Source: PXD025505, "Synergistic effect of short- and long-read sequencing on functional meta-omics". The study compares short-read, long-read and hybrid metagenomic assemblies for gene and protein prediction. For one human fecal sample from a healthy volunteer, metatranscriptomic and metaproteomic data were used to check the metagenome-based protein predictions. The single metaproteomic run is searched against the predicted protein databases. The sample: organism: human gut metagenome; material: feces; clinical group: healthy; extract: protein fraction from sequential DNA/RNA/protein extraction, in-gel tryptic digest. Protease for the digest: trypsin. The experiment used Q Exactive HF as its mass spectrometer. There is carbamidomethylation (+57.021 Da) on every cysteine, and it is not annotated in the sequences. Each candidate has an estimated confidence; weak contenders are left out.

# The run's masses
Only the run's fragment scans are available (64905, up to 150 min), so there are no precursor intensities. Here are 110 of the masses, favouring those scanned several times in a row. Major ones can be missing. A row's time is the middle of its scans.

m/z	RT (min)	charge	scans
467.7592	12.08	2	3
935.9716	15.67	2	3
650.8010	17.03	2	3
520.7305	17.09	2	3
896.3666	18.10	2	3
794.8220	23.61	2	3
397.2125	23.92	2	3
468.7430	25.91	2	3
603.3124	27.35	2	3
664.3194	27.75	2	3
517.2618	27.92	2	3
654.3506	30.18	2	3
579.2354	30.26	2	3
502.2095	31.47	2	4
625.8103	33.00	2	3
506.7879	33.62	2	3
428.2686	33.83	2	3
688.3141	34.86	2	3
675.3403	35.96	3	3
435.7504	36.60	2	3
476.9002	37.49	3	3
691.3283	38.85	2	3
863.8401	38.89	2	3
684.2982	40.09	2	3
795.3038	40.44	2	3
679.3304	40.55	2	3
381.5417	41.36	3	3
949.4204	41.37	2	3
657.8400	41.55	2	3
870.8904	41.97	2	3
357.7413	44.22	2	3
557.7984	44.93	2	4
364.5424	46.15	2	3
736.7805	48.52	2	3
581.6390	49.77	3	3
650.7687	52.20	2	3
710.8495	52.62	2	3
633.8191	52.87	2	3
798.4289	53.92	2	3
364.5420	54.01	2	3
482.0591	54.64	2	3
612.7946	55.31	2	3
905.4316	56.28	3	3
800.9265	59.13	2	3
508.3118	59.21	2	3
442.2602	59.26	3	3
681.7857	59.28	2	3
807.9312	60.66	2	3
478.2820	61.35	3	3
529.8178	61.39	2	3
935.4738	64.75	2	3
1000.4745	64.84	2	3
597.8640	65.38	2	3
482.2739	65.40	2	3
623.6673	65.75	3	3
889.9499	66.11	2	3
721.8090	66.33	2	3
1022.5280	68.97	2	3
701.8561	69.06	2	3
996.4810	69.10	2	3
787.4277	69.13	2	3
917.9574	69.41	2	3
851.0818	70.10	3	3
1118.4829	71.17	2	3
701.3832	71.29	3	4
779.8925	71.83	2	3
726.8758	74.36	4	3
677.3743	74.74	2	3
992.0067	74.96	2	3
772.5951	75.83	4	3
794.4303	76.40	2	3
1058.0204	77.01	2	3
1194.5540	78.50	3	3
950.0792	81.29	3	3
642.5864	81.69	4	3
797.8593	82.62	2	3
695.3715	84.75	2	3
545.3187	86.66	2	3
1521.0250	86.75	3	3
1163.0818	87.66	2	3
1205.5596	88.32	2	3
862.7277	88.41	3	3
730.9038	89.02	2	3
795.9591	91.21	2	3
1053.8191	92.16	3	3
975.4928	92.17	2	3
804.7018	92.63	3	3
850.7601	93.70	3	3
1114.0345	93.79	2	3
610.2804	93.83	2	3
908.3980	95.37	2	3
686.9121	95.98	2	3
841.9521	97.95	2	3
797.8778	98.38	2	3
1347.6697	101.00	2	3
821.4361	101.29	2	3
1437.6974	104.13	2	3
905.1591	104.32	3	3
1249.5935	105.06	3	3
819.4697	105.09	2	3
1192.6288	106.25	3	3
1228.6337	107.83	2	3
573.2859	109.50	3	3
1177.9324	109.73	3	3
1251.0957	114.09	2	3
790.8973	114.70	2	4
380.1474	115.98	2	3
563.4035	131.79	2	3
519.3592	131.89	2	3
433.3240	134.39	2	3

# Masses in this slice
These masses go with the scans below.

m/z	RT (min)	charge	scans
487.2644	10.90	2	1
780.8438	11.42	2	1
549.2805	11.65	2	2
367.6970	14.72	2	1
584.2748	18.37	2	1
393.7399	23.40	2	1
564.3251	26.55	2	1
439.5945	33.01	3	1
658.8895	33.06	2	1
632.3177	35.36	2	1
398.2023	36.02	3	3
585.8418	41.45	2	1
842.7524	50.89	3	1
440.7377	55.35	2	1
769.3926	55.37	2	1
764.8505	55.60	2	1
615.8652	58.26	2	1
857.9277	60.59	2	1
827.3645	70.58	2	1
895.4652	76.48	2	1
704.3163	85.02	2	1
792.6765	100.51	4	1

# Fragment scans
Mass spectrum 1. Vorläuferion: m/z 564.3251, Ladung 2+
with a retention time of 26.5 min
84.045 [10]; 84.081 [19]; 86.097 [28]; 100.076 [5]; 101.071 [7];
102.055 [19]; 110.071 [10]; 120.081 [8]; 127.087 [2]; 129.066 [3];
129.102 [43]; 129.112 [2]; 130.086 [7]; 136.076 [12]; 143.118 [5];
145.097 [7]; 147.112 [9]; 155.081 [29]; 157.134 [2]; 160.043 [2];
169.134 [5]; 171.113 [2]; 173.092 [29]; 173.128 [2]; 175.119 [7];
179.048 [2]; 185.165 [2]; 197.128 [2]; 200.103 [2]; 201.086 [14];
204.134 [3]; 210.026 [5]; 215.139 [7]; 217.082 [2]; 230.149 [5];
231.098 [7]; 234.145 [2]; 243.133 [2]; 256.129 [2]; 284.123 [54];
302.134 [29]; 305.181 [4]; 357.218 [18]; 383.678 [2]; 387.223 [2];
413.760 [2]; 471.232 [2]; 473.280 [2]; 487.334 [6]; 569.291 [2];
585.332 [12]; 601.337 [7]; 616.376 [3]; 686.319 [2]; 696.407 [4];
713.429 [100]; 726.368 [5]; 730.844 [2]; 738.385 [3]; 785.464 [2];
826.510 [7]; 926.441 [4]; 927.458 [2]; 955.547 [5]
Annotation: none
Hits: not identified

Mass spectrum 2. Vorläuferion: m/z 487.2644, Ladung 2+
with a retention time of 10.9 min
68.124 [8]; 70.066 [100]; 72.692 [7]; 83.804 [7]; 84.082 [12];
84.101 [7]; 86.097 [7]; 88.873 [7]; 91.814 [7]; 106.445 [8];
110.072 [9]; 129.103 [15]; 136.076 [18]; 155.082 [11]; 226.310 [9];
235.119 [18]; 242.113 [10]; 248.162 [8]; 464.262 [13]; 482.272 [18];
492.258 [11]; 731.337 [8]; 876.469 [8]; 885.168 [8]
Annotation: immonium P (70.066) | immonium K-NH3 (84.082) | immonium L/I (86.097) | immonium H (110.072) | y1-H2O+ (129.103) | b2+ (155.082) | int(HP) (235.119) | b3+ (242.113) | y2+ (248.162) | y4-H2O+ (464.262) | y4+ (482.272) | b5+ (492.258) | y8+ (876.469)
Hits:
#1 PGSIHPHTK (near certain)

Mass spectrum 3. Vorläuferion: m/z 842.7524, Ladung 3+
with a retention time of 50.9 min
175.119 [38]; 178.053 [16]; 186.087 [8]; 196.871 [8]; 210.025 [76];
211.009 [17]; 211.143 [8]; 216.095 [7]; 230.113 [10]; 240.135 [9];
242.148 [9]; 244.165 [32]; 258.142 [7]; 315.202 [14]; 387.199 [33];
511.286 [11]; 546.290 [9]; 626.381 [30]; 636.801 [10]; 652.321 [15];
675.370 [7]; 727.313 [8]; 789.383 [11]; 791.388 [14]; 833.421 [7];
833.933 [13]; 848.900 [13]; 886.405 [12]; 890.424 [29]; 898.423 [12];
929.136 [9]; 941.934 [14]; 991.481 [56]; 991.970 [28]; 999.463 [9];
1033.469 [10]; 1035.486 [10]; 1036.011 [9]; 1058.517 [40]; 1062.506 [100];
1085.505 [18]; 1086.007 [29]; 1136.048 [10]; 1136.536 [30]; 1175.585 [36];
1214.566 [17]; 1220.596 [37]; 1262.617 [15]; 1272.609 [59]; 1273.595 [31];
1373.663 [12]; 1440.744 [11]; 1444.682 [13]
Annotation: y1+ (175.119) | int(PAA) (240.135) | int(GVT) (258.142) | y3+ (387.199) | y11++ (636.801) | y5+ (652.321) | y14++ (791.388) | y15++ (848.900) | y7+ (886.405) | y16++ (898.423) | y17++ (941.934) | y18++ (991.481) | y8+ (1033.469) | y20++ (1085.505) | y20++ isotope (1086.007) | y21++ (1136.048) | y11+ (1272.609) | y12+ (1373.663) | y13+ (1444.682)
Hits:
#1 VGVTTSVSVDHATPAAFYAHQPDR (near certain)

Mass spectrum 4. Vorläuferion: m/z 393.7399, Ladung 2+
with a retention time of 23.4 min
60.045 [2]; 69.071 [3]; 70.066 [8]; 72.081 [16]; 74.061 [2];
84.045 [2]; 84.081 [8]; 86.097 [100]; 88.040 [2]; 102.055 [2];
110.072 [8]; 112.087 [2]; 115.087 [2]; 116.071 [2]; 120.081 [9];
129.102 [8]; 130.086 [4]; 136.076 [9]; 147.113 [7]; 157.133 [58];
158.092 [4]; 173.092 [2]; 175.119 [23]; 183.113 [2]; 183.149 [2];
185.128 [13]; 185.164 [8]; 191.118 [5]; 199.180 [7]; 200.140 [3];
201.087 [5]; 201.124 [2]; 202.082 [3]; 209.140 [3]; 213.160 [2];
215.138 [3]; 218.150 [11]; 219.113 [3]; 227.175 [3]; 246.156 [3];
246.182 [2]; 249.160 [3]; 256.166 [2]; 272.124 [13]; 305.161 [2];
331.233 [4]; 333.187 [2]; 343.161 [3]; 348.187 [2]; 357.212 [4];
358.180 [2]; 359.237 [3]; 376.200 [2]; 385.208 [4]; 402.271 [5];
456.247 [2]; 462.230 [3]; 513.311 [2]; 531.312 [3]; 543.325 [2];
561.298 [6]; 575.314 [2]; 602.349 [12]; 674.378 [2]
Annotation: immonium E-H2O (84.045) | immonium K-NH3 (84.081) | immonium L/I (86.097) | immonium E (102.055) | y1-H2O+ (129.102) | y1-NH3+ (130.086) | y1+ (147.113) | a2+ (157.133) | int(AE-CO) (173.092) | b2+ (185.128) | y2-H2O+ (200.140) | int(AE) (201.087) | y2-NH3+ (201.124) | y2+ (218.150) | b3+ (256.166) | int(AEA) (272.124) | y3+ (331.233) | a4+ (357.212) | b4+ (385.208) | y4+ (402.271) | b5+ (456.247) | y5+ (531.312) | y6+ (602.349)
Hits:
#1 AIAEAIAK (near certain)

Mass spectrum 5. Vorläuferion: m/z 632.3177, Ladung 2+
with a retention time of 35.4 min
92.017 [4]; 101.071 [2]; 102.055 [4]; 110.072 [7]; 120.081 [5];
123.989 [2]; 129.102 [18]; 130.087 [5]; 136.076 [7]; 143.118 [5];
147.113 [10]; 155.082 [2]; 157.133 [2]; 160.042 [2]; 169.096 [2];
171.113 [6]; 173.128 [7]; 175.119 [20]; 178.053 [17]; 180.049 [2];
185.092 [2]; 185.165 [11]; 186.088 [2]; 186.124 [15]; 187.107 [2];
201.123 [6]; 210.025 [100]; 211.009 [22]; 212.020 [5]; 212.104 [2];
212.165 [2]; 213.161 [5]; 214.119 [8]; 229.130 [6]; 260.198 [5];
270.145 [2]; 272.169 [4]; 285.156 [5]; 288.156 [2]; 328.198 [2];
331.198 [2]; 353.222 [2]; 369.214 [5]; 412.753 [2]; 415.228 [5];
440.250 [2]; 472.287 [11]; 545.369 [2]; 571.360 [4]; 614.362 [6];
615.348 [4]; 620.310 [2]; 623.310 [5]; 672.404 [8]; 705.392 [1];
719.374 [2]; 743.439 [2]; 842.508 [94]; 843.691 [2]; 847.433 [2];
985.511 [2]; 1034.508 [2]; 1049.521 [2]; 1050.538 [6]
Annotation: a1+ (101.071) | immonium E (102.055) | y1-H2O+ (129.102) | y1-NH3+ (130.087) | y1+ (147.113) | b2-H2O+ (212.104) | y2+ (260.198) | y5+ (545.369) | p-H2O++ (623.310) | y6+ (705.392) | y9+ (1034.508)
Hits:
#1 QTAEECTALLK (very likely)

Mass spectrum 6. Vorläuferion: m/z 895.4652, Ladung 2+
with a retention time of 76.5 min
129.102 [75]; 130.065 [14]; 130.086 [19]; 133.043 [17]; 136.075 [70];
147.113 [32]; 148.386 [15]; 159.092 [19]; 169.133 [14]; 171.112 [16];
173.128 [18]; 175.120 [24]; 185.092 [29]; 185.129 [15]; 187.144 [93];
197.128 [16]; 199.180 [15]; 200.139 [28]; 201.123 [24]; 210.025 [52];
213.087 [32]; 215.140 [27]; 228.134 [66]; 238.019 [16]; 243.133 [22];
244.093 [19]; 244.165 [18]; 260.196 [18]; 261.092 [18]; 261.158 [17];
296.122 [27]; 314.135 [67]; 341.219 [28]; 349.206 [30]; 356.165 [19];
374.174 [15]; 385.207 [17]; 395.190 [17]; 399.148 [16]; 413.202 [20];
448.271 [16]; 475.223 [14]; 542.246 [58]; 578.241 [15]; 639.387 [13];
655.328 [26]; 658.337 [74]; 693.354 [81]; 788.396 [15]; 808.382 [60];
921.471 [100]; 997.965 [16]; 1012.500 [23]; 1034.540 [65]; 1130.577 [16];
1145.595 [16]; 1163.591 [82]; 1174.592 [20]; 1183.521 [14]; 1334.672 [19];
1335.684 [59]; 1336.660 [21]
Annotation: y1-H2O+ (129.102) | y1-NH3+ (130.086) | y1+ (147.113) | a2+ (187.144) | b2-H2O+ (197.128) | b2+ (215.140) | int(PDT-H2O) (296.122) | int(PDT) (314.135) | y3+ (349.206) | int(PDTV) (413.202) | y4+ (448.271) | int(PDTVE) (542.246) | int(PDTVEI) (655.328) | y7+ (693.354) | y15++ (788.396) | y8+ (808.382) | y9+ (921.471) | y10+ (1034.540) | y11-H2O+ (1145.595) | y11+ (1163.591)
Hits:
#1 TIPDTVEIIDGGMVTTK (toss-up)
#2 TIPDTVELIDGGMVTTK (toss-up)

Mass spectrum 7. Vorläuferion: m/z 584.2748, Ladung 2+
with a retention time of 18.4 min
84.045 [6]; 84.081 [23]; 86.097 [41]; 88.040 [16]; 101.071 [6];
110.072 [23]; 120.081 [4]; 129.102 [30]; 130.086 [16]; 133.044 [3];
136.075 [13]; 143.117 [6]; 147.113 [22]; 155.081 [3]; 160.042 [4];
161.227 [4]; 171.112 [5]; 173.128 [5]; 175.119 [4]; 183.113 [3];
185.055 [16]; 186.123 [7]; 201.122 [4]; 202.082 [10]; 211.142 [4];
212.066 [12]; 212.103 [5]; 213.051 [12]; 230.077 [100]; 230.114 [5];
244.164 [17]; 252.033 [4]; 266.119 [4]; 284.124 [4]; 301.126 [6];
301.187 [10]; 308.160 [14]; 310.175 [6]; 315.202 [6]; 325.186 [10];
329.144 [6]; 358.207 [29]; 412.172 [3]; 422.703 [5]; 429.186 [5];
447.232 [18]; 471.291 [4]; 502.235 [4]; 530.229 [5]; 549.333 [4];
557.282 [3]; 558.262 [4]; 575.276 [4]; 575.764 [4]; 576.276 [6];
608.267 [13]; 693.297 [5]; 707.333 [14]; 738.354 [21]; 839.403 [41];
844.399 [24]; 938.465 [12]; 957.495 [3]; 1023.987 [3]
Annotation: immonium Q-NH3 (84.045) | immonium K-NH3 (84.081) | a1+ (88.040) | immonium Q (101.071) | immonium H (110.072) | y1-H2O+ (129.102) | y1-NH3+ (130.086) | immonium Y (136.075) | y1+ (147.113) | int(VT-CO) (173.128) | int(VT-H2O) (183.113) | int(VT) (201.122) | a2+ (202.082) | b2-H2O+ (212.066) | b2-NH3+ (213.051) | b2+ (230.077) | int(HY) (301.126) | y2+ (310.175) | b3+ (329.144) | int(YQH) (429.186) | y3+ (447.232) | y4-H2O+ (557.282) | y4-NH3+ (558.262) | p-H2O++ (575.276) | p-NH3++ (575.764) | y5+ (738.354) | y6+ (839.403) | y7+ (938.465)
Hits:
#1 DNVTYQHYK (near certain)

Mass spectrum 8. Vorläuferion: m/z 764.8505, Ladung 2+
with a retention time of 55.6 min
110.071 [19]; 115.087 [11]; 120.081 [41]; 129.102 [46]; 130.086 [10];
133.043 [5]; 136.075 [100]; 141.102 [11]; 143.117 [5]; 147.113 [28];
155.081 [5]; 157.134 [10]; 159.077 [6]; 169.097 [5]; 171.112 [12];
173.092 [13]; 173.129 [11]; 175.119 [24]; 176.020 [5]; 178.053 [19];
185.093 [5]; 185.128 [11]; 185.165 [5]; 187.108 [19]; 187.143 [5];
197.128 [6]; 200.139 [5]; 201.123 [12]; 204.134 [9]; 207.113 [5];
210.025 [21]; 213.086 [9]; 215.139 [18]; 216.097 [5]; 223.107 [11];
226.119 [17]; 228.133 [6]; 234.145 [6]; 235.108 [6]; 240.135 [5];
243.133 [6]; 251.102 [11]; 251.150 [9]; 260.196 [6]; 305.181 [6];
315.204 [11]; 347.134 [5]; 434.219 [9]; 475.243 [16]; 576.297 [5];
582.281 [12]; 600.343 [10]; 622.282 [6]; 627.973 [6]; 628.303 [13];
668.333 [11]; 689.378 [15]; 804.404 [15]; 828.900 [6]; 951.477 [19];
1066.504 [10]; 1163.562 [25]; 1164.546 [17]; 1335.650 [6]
Annotation: immonium F (120.081) | y1-H2O+ (129.102) | y1-NH3+ (130.086) | immonium Y (136.075) | y1+ (147.113) | int(AI-CO) (157.134) | int(AS) (159.077) | int(PD-CO) (185.093) | int(AI) (185.128) | int(PD) (213.086) | int(IE-CO) (215.139) | a2+ (223.107) | y2+ (234.145) | int(IE) (243.133) | b2+ (251.102) | y3+ (305.181) | b3-H2O+ (347.134) | y4+ (434.219) | y11++ (582.281) | y6-H2O+ (600.343) | y7+ (689.378) | y8+ (804.404) | y9+ (951.477) | y10+ (1066.504) | y11+ (1163.562)
Hits:
#1 YSNPDFDAAIEASK selected as M+1 (near certain)

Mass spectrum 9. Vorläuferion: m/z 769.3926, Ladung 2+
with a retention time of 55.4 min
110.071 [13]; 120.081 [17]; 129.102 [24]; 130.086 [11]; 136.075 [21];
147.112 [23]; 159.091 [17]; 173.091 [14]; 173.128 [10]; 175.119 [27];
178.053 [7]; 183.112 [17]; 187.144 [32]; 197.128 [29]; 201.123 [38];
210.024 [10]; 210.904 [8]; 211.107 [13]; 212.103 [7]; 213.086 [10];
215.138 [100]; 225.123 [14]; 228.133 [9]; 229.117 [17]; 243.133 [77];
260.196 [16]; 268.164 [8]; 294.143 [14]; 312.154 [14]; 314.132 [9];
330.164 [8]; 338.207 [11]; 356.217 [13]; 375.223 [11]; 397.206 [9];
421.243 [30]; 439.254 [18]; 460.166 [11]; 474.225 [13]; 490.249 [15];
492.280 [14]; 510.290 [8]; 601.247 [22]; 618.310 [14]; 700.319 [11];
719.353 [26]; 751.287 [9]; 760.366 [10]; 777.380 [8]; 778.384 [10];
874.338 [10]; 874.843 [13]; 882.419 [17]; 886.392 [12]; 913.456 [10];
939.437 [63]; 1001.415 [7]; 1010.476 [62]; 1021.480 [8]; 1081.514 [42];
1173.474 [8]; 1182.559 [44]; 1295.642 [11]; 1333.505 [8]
Annotation: y1-H2O+ (129.102) | y1-NH3+ (130.086) | immonium Y (136.075) | y1+ (147.112) | int(TA) (173.091) | a2+ (215.138) | b2-H2O+ (225.123) | b2+ (243.133) | y2+ (260.196) | b3-H2O+ (338.207) | b3+ (356.217) | y3+ (375.223) | b4-H2O+ (439.254) | int(TQDD) (460.166) | y4+ (490.249) | b5-H2O+ (510.290) | y5+ (618.310) | y6+ (719.353) | y7+ (882.419) | y8+ (939.437) | y9+ (1010.476) | y10+ (1081.514) | y11+ (1182.559) | y12+ (1295.642)
Hits:
#1 ELLTAAGYTQDDIK (near certain)
Further peaks fit a co-eluting peptide: EVTINPDTTCGNDWVCEHR [z=3] - y1+ (175.119) | b2+ (229.117) | b3+ (330.164) | y4+ (601.247) | y5+ (700.319) | y6+ (886.392)

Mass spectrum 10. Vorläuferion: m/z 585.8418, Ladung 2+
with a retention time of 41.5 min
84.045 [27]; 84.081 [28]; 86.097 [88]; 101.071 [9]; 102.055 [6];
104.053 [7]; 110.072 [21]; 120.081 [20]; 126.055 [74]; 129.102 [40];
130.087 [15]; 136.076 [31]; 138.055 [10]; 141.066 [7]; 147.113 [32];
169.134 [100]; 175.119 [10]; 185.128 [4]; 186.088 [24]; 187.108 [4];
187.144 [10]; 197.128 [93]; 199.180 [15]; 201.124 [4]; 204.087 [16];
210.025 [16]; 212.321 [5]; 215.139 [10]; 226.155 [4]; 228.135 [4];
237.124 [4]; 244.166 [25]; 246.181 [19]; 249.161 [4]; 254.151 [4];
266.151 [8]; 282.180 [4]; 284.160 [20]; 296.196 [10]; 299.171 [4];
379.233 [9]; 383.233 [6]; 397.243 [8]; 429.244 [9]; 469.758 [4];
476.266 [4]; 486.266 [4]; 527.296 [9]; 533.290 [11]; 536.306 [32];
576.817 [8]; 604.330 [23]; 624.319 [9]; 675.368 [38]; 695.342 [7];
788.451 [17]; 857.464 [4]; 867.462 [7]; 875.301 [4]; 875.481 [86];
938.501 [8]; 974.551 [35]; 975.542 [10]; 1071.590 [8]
Annotation: immonium E-H2O (84.045) | immonium K-NH3 (84.081) | immonium L/I (86.097) | immonium E (102.055) | y1-H2O+ (129.102) | y1-NH3+ (130.087) | y1+ (147.113) | a2+ (169.134) | int(LA) (185.128) | int(VS) (187.108) | b2+ (197.128) | int(SL) (201.124) | y2+ (246.181) | int(PVS-H2O) (266.151) | int(PVS) (284.160) | b3+ (296.196) | b4+ (383.233) | int(PVSL) (397.243) | y9-H2O++ (429.244) | y4+ (476.266) | y11-H2O++ (527.296) | y5+ (533.290) | y11++ (536.306) | y6+ (604.330) | y7+ (675.368) | y8+ (788.451) | y9+ (875.481) | y10+ (974.551)
Hits:
#1 VPVSLAAGTEVK (near certain)

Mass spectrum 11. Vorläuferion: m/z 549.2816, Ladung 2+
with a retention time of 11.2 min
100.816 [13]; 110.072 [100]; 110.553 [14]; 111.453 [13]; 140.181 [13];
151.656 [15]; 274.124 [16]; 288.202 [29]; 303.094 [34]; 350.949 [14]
Annotation: b2+ (274.124) | y2+ (288.202)
Hits:
#1 CLKCFTLR (toss-up)

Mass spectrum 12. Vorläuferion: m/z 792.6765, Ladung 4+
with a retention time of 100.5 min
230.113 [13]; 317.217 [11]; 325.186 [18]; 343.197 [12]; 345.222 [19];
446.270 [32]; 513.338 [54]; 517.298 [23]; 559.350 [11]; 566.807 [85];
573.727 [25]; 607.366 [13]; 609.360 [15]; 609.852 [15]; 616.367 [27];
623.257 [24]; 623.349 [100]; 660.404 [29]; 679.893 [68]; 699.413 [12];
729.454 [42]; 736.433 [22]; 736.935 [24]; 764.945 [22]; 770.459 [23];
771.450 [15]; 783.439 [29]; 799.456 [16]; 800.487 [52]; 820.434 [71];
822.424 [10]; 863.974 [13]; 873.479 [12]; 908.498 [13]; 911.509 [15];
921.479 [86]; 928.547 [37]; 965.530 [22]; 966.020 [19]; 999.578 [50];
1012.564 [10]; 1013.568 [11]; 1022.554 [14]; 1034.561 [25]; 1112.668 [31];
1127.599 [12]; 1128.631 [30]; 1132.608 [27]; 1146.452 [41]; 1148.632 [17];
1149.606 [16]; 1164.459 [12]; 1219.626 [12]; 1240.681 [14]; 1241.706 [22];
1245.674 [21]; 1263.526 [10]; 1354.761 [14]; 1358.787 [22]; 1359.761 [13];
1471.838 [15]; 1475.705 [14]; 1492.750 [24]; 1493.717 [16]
Annotation: none
Hits: no reliable match

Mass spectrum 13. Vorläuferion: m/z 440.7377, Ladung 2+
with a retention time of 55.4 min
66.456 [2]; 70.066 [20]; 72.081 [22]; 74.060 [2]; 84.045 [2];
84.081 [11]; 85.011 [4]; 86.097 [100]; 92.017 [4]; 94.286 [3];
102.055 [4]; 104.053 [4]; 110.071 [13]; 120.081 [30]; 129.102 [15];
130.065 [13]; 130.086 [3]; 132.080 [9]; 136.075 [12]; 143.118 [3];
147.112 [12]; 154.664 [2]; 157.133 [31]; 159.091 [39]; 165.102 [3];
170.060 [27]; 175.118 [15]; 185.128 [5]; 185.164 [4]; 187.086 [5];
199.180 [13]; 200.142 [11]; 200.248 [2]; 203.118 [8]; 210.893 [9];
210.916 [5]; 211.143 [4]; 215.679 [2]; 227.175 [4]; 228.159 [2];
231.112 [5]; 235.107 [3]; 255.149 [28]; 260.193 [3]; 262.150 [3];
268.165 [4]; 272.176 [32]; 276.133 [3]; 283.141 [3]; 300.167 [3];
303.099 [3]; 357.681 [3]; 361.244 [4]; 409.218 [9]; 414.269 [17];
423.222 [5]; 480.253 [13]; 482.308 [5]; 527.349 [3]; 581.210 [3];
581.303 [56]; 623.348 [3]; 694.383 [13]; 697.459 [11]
Annotation: immonium T (74.060) | immonium L/I (86.097) | immonium F (120.081) | immonium W (159.091) | y1+ (175.118) | int(FS) (235.107) | y2+ (262.150) | a2+ (272.176) | b2+ (300.167) | y3+ (409.218) | y4+ (480.253) | y5+ (581.303) | y6+ (694.383)
Hits:
#1 WLTAFSR (near certain)

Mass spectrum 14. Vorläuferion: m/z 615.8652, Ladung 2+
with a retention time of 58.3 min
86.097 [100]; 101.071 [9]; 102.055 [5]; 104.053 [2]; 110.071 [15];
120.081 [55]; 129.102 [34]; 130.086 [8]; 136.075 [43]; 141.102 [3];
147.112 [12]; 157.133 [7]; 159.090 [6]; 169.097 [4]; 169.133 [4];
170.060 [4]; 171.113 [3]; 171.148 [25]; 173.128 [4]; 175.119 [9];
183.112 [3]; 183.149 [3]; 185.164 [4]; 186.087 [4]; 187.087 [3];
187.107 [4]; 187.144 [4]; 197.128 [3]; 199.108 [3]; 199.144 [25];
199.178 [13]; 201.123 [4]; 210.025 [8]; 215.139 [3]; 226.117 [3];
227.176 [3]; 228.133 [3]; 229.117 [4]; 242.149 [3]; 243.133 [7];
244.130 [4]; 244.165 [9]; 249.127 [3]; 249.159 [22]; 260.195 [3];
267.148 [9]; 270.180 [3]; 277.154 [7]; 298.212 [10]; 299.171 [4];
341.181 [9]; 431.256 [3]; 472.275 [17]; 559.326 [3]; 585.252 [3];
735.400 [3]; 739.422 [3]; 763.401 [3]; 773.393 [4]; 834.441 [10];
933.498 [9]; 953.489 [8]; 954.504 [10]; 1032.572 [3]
Annotation: immonium L/I (86.097) | immonium Q (101.071) | immonium F (120.081) | y1-H2O+ (129.102) | y1-NH3+ (130.086) | y1+ (147.112) | int(VA) (171.113) | a2+ (171.148) | int(QG) (186.087) | b2+ (199.144) | int(LN) (228.133) | y2-NH3+ (244.130) | int(VVA) (270.180) | b3+ (298.212) | int(QGL) (299.171) | y4+ (431.256) | y5+ (559.326) | y7+ (763.401) | y8+ (834.441) | y9+ (933.498) | y10+ (1032.572)
Hits:
#1 VVVVAGFQGLNK (near certain)

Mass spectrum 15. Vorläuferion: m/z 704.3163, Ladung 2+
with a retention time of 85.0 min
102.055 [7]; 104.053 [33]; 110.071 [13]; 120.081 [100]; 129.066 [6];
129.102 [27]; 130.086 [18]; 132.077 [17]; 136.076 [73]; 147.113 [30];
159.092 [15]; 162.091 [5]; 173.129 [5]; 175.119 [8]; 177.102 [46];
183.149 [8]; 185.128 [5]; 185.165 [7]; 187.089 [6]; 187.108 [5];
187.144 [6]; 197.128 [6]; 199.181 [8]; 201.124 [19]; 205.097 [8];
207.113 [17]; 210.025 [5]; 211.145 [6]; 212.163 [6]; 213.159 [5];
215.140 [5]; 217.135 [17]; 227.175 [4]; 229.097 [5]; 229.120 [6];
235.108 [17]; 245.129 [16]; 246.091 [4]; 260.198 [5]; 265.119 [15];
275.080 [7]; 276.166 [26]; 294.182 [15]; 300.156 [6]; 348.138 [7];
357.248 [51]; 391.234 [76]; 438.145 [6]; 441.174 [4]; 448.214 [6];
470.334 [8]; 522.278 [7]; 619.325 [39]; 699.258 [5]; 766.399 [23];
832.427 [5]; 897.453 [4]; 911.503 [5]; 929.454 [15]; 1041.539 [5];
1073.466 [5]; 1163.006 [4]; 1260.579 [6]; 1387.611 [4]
Annotation: immonium M (104.053) | immonium F (120.081) | y1-H2O+ (129.102) | y1-NH3+ (130.086) | immonium Y (136.076) | y1+ (147.113) | a2+ (177.102) | b2-H2O+ (187.089) | b2+ (205.097) | int(FP-CO) (217.135) | int(FP) (245.129) | int(NC) (275.080) | y2+ (294.182) | y3+ (391.234) | int(NCY) (438.145) | y4+ (522.278) | y5+ (619.325) | y6+ (766.399) | y7+ (929.454)
Hits:
#1 GFNCYFPMPFK (near certain)

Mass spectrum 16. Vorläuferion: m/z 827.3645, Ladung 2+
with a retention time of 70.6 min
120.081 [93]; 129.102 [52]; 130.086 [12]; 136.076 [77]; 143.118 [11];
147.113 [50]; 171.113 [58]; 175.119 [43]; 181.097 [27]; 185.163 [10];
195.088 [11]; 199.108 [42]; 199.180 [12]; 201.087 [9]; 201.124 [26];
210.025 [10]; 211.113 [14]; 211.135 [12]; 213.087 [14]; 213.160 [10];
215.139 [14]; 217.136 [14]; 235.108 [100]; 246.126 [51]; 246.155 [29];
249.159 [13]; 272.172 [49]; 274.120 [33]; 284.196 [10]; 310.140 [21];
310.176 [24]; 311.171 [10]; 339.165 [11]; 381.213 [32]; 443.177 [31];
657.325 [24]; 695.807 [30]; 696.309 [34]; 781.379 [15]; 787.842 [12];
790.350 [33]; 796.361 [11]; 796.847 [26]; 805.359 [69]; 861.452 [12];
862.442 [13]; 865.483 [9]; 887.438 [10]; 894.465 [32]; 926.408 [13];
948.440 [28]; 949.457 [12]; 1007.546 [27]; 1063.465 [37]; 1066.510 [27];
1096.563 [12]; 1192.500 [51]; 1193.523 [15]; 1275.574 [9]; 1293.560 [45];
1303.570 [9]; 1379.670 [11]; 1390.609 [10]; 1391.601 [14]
Annotation: immonium F (120.081) | y1-H2O+ (129.102) | y1-NH3+ (130.086) | immonium Y (136.076) | y1+ (147.113) | a2+ (235.108) | y2+ (310.176) | y3+ (381.213) | int(PTED) (443.177) | y5+ (657.325) | y11++ (695.807) | y11++ isotope (696.309) | y7+ (948.440) | y8+ (1063.465) | y9+ (1192.500) | y10+ (1293.560) | y11+ (1390.609) | y11+ isotope (1391.601)
Hits:
#1 DFPTEDYQFEAYK selected as M+1 (near certain)

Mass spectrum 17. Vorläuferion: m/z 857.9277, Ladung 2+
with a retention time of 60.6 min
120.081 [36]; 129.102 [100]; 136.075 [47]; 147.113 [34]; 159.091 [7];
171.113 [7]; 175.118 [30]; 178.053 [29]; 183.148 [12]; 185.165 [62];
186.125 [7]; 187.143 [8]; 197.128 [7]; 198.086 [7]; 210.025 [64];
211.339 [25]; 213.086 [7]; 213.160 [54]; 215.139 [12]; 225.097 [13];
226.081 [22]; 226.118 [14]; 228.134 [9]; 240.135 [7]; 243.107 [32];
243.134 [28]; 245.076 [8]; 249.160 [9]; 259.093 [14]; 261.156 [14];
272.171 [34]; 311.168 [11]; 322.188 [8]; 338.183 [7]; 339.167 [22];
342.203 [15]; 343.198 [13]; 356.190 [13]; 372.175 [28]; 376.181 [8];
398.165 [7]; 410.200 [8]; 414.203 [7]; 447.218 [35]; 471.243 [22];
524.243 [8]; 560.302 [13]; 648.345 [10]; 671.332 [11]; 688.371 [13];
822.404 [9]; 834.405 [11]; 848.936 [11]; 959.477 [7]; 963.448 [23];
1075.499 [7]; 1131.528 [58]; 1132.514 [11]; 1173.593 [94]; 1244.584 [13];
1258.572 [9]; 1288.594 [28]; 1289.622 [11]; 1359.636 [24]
Annotation: y1-H2O+ (129.102) | y1+ (147.113) | a2+ (185.165) | b2+ (213.160) | y2+ (261.156) | b3+ (342.203) | int(LEE) (372.175) | y3+ (376.181) | y4+ (447.218) | b4+ (471.243) | y5+ (560.302) | y6-NH3+ (671.332) | y6+ (688.371) | y9+ (959.477) | y11+ (1131.528)
Hits:
#1 VLEELGDDGVQLADNK (near certain)

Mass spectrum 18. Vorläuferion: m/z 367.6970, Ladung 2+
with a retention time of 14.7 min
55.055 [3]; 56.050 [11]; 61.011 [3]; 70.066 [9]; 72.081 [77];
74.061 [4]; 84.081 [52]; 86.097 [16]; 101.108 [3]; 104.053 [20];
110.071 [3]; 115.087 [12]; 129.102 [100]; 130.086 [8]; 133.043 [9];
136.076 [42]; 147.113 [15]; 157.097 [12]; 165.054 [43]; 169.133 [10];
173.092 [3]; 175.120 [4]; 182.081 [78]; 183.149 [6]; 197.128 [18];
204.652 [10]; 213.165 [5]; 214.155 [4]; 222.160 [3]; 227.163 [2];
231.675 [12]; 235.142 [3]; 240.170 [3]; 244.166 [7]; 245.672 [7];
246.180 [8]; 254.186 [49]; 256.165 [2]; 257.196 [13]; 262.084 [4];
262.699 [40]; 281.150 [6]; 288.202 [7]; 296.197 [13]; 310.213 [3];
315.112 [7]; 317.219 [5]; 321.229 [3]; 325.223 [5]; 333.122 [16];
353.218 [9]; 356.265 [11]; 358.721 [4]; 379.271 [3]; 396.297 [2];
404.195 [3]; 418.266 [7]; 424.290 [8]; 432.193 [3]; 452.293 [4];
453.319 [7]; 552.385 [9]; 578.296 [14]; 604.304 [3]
Annotation: immonium V (72.081) | immonium T (74.061) | immonium K-NH3 (84.081) | immonium K (101.108) | a2+ (129.102) | y1-NH3+ (130.086) | immonium C(cam) (133.043) | y1+ (147.113) | b2+ (157.097) | y2+ (246.180) | int(CTA-H2O) (315.112) | y3+ (317.219) | int(CTA) (333.122) | y4+ (418.266) | int(VCTA) (432.193) | y5+ (578.296)
Hits:
#1 GVCTAVK (likely)

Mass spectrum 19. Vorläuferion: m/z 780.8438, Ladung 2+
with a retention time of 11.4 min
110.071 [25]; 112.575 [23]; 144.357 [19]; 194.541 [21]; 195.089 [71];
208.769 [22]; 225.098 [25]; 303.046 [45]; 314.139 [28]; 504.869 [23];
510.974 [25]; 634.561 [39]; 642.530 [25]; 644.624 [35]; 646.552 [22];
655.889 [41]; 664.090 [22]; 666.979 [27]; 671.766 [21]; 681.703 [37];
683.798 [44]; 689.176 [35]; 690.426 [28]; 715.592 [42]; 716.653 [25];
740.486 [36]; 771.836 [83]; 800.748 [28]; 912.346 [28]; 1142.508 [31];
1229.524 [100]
Annotation: immonium H (110.071) | b2+ (195.089) | b3-H2O+ (314.139) | y13++ (683.798) | p-H2O++ (771.836) | b9+ (912.346) | y11+ (1142.508) | y12+ (1229.524)
Hits:
#1 HGHSGYGQ(deam)STQTGSR (toss-up)
#2 HGHSGYGQSTQ(deam)TGSR (long shot)

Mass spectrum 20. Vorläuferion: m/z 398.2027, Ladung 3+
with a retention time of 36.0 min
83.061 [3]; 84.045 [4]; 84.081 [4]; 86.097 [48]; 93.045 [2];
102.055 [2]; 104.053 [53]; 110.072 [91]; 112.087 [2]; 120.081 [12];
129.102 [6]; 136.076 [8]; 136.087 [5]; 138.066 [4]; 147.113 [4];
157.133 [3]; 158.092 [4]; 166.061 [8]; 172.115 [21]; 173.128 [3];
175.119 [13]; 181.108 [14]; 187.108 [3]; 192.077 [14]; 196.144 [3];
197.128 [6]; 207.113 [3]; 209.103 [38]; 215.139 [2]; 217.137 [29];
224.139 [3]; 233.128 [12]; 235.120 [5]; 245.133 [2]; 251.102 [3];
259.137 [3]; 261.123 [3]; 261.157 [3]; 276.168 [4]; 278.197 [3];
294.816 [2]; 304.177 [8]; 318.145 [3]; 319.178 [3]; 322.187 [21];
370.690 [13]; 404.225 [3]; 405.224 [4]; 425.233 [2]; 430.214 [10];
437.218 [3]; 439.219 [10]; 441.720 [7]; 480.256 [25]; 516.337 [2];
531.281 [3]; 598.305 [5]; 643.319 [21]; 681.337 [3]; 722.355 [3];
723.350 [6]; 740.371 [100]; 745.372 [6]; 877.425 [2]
Annotation: none
Hits: no confident match

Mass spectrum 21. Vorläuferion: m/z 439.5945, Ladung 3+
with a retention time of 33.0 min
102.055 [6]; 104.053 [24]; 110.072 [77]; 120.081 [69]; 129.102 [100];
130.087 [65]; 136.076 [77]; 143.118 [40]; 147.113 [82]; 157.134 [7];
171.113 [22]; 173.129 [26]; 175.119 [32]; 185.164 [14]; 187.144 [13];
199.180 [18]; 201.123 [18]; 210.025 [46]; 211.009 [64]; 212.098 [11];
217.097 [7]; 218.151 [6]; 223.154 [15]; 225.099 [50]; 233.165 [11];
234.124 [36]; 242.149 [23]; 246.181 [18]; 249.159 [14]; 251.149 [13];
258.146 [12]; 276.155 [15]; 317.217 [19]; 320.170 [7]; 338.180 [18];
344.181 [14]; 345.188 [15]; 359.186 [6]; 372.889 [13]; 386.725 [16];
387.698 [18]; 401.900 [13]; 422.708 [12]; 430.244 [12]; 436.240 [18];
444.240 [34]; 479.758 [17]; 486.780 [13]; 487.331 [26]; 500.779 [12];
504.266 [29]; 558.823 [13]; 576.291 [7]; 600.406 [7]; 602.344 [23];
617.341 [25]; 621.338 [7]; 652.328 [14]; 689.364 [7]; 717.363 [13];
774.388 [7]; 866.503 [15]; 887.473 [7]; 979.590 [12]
Annotation: immonium E (102.055) | immonium H (110.072) | y1-H2O+ (129.102) | y1-NH3+ (130.087) | y1+ (147.113) | a2+ (173.129) | b2+ (201.123) | int(GIA) (242.149) | y2+ (246.181) | y3+ (317.217) | b3-H2O+ (320.170) | b3+ (338.180) | b6++ (359.186) | y10+++ (372.889) | y11+++ (401.900) | b8++ (444.240) | y5+ (487.331) | b9++ (500.779) | y10++ (558.823) | y6+ (600.406) | y11++ (602.344) | b6+ (717.363) | y8+ (866.503) | b8+ (887.473) | y9+ (979.590)
Hits:
#1 ISHIEHLGIAVK (near certain)

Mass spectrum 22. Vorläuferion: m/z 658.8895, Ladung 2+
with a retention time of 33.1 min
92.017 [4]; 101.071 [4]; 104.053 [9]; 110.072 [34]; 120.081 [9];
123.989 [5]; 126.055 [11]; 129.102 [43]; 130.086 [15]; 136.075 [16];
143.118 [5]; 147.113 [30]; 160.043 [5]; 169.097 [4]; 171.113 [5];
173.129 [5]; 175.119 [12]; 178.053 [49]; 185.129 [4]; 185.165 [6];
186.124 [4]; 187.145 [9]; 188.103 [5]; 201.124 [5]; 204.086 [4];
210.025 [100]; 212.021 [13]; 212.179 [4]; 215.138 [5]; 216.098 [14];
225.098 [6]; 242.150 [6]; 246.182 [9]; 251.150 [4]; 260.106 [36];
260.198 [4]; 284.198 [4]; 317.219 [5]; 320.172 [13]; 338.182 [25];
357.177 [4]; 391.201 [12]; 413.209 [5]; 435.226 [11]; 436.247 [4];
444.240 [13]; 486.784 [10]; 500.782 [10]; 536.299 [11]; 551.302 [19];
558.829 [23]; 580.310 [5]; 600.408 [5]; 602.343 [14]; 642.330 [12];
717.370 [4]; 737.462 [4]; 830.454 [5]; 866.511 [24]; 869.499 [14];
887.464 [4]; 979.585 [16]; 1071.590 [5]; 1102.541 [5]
Same neutral mass as scan 21, at another charge and at about the same time. Shared peaks include that scan's y1+, y2+, y3+, y6+, y8+, y9+, y10++ and y11++.
Annotation: immonium H (110.072) | y1-H2O+ (129.102) | y1-NH3+ (130.086) | y1+ (147.113) | a2+ (173.129) | b2+ (201.124) | int(GIA) (242.150) | y2+ (246.182) | int(LGI) (284.198) | y3+ (317.219) | b3-H2O+ (320.172) | b3+ (338.182) | b8++ (444.240) | b9++ (500.782) | b10++ (536.299) | y10++ (558.829) | b5+ (580.310) | y6+ (600.408) | y11++ (602.343) | b6+ (717.370) | y7+ (737.462) | b7+ (830.454) | y8+ (866.511) | b8+ (887.464) | y9+ (979.585) | b10+ (1071.590)
Hits:
#1 ISHIEHLGIAVK (near certain)

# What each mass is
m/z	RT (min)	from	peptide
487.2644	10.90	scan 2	PGSIHPHTK
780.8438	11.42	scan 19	HGHSGYGQ(deam)STQTGSR (only a guess)
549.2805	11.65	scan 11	CLKCFTLR (only a guess)
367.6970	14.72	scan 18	GVCTAVK (uncertain)
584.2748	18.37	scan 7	DNVTYQHYK
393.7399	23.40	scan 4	AIAEAIAK
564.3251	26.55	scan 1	unassigned
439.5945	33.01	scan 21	ISHIEHLGIAVK
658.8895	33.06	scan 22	ISHIEHLGIAVK
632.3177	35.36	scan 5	QTAEECTALLK
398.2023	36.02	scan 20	unassigned
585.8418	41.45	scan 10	VPVSLAAGTEVK
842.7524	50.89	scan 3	VGVTTSVSVDHATPAAFYAHQPDR
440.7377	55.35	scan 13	WLTAFSR
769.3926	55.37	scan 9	ELLTAAGYTQDDIK
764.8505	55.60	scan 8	YSNPDFDAAIEASK selected as M+1
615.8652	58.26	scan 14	VVVVAGFQGLNK
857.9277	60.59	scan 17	VLEELGDDGVQLADNK
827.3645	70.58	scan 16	DFPTEDYQFEAYK selected as M+1
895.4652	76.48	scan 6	TIPDTVEIIDGGMVTTK (I or L uncertain)
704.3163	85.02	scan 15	GFNCYFPMPFK
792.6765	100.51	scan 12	unassigned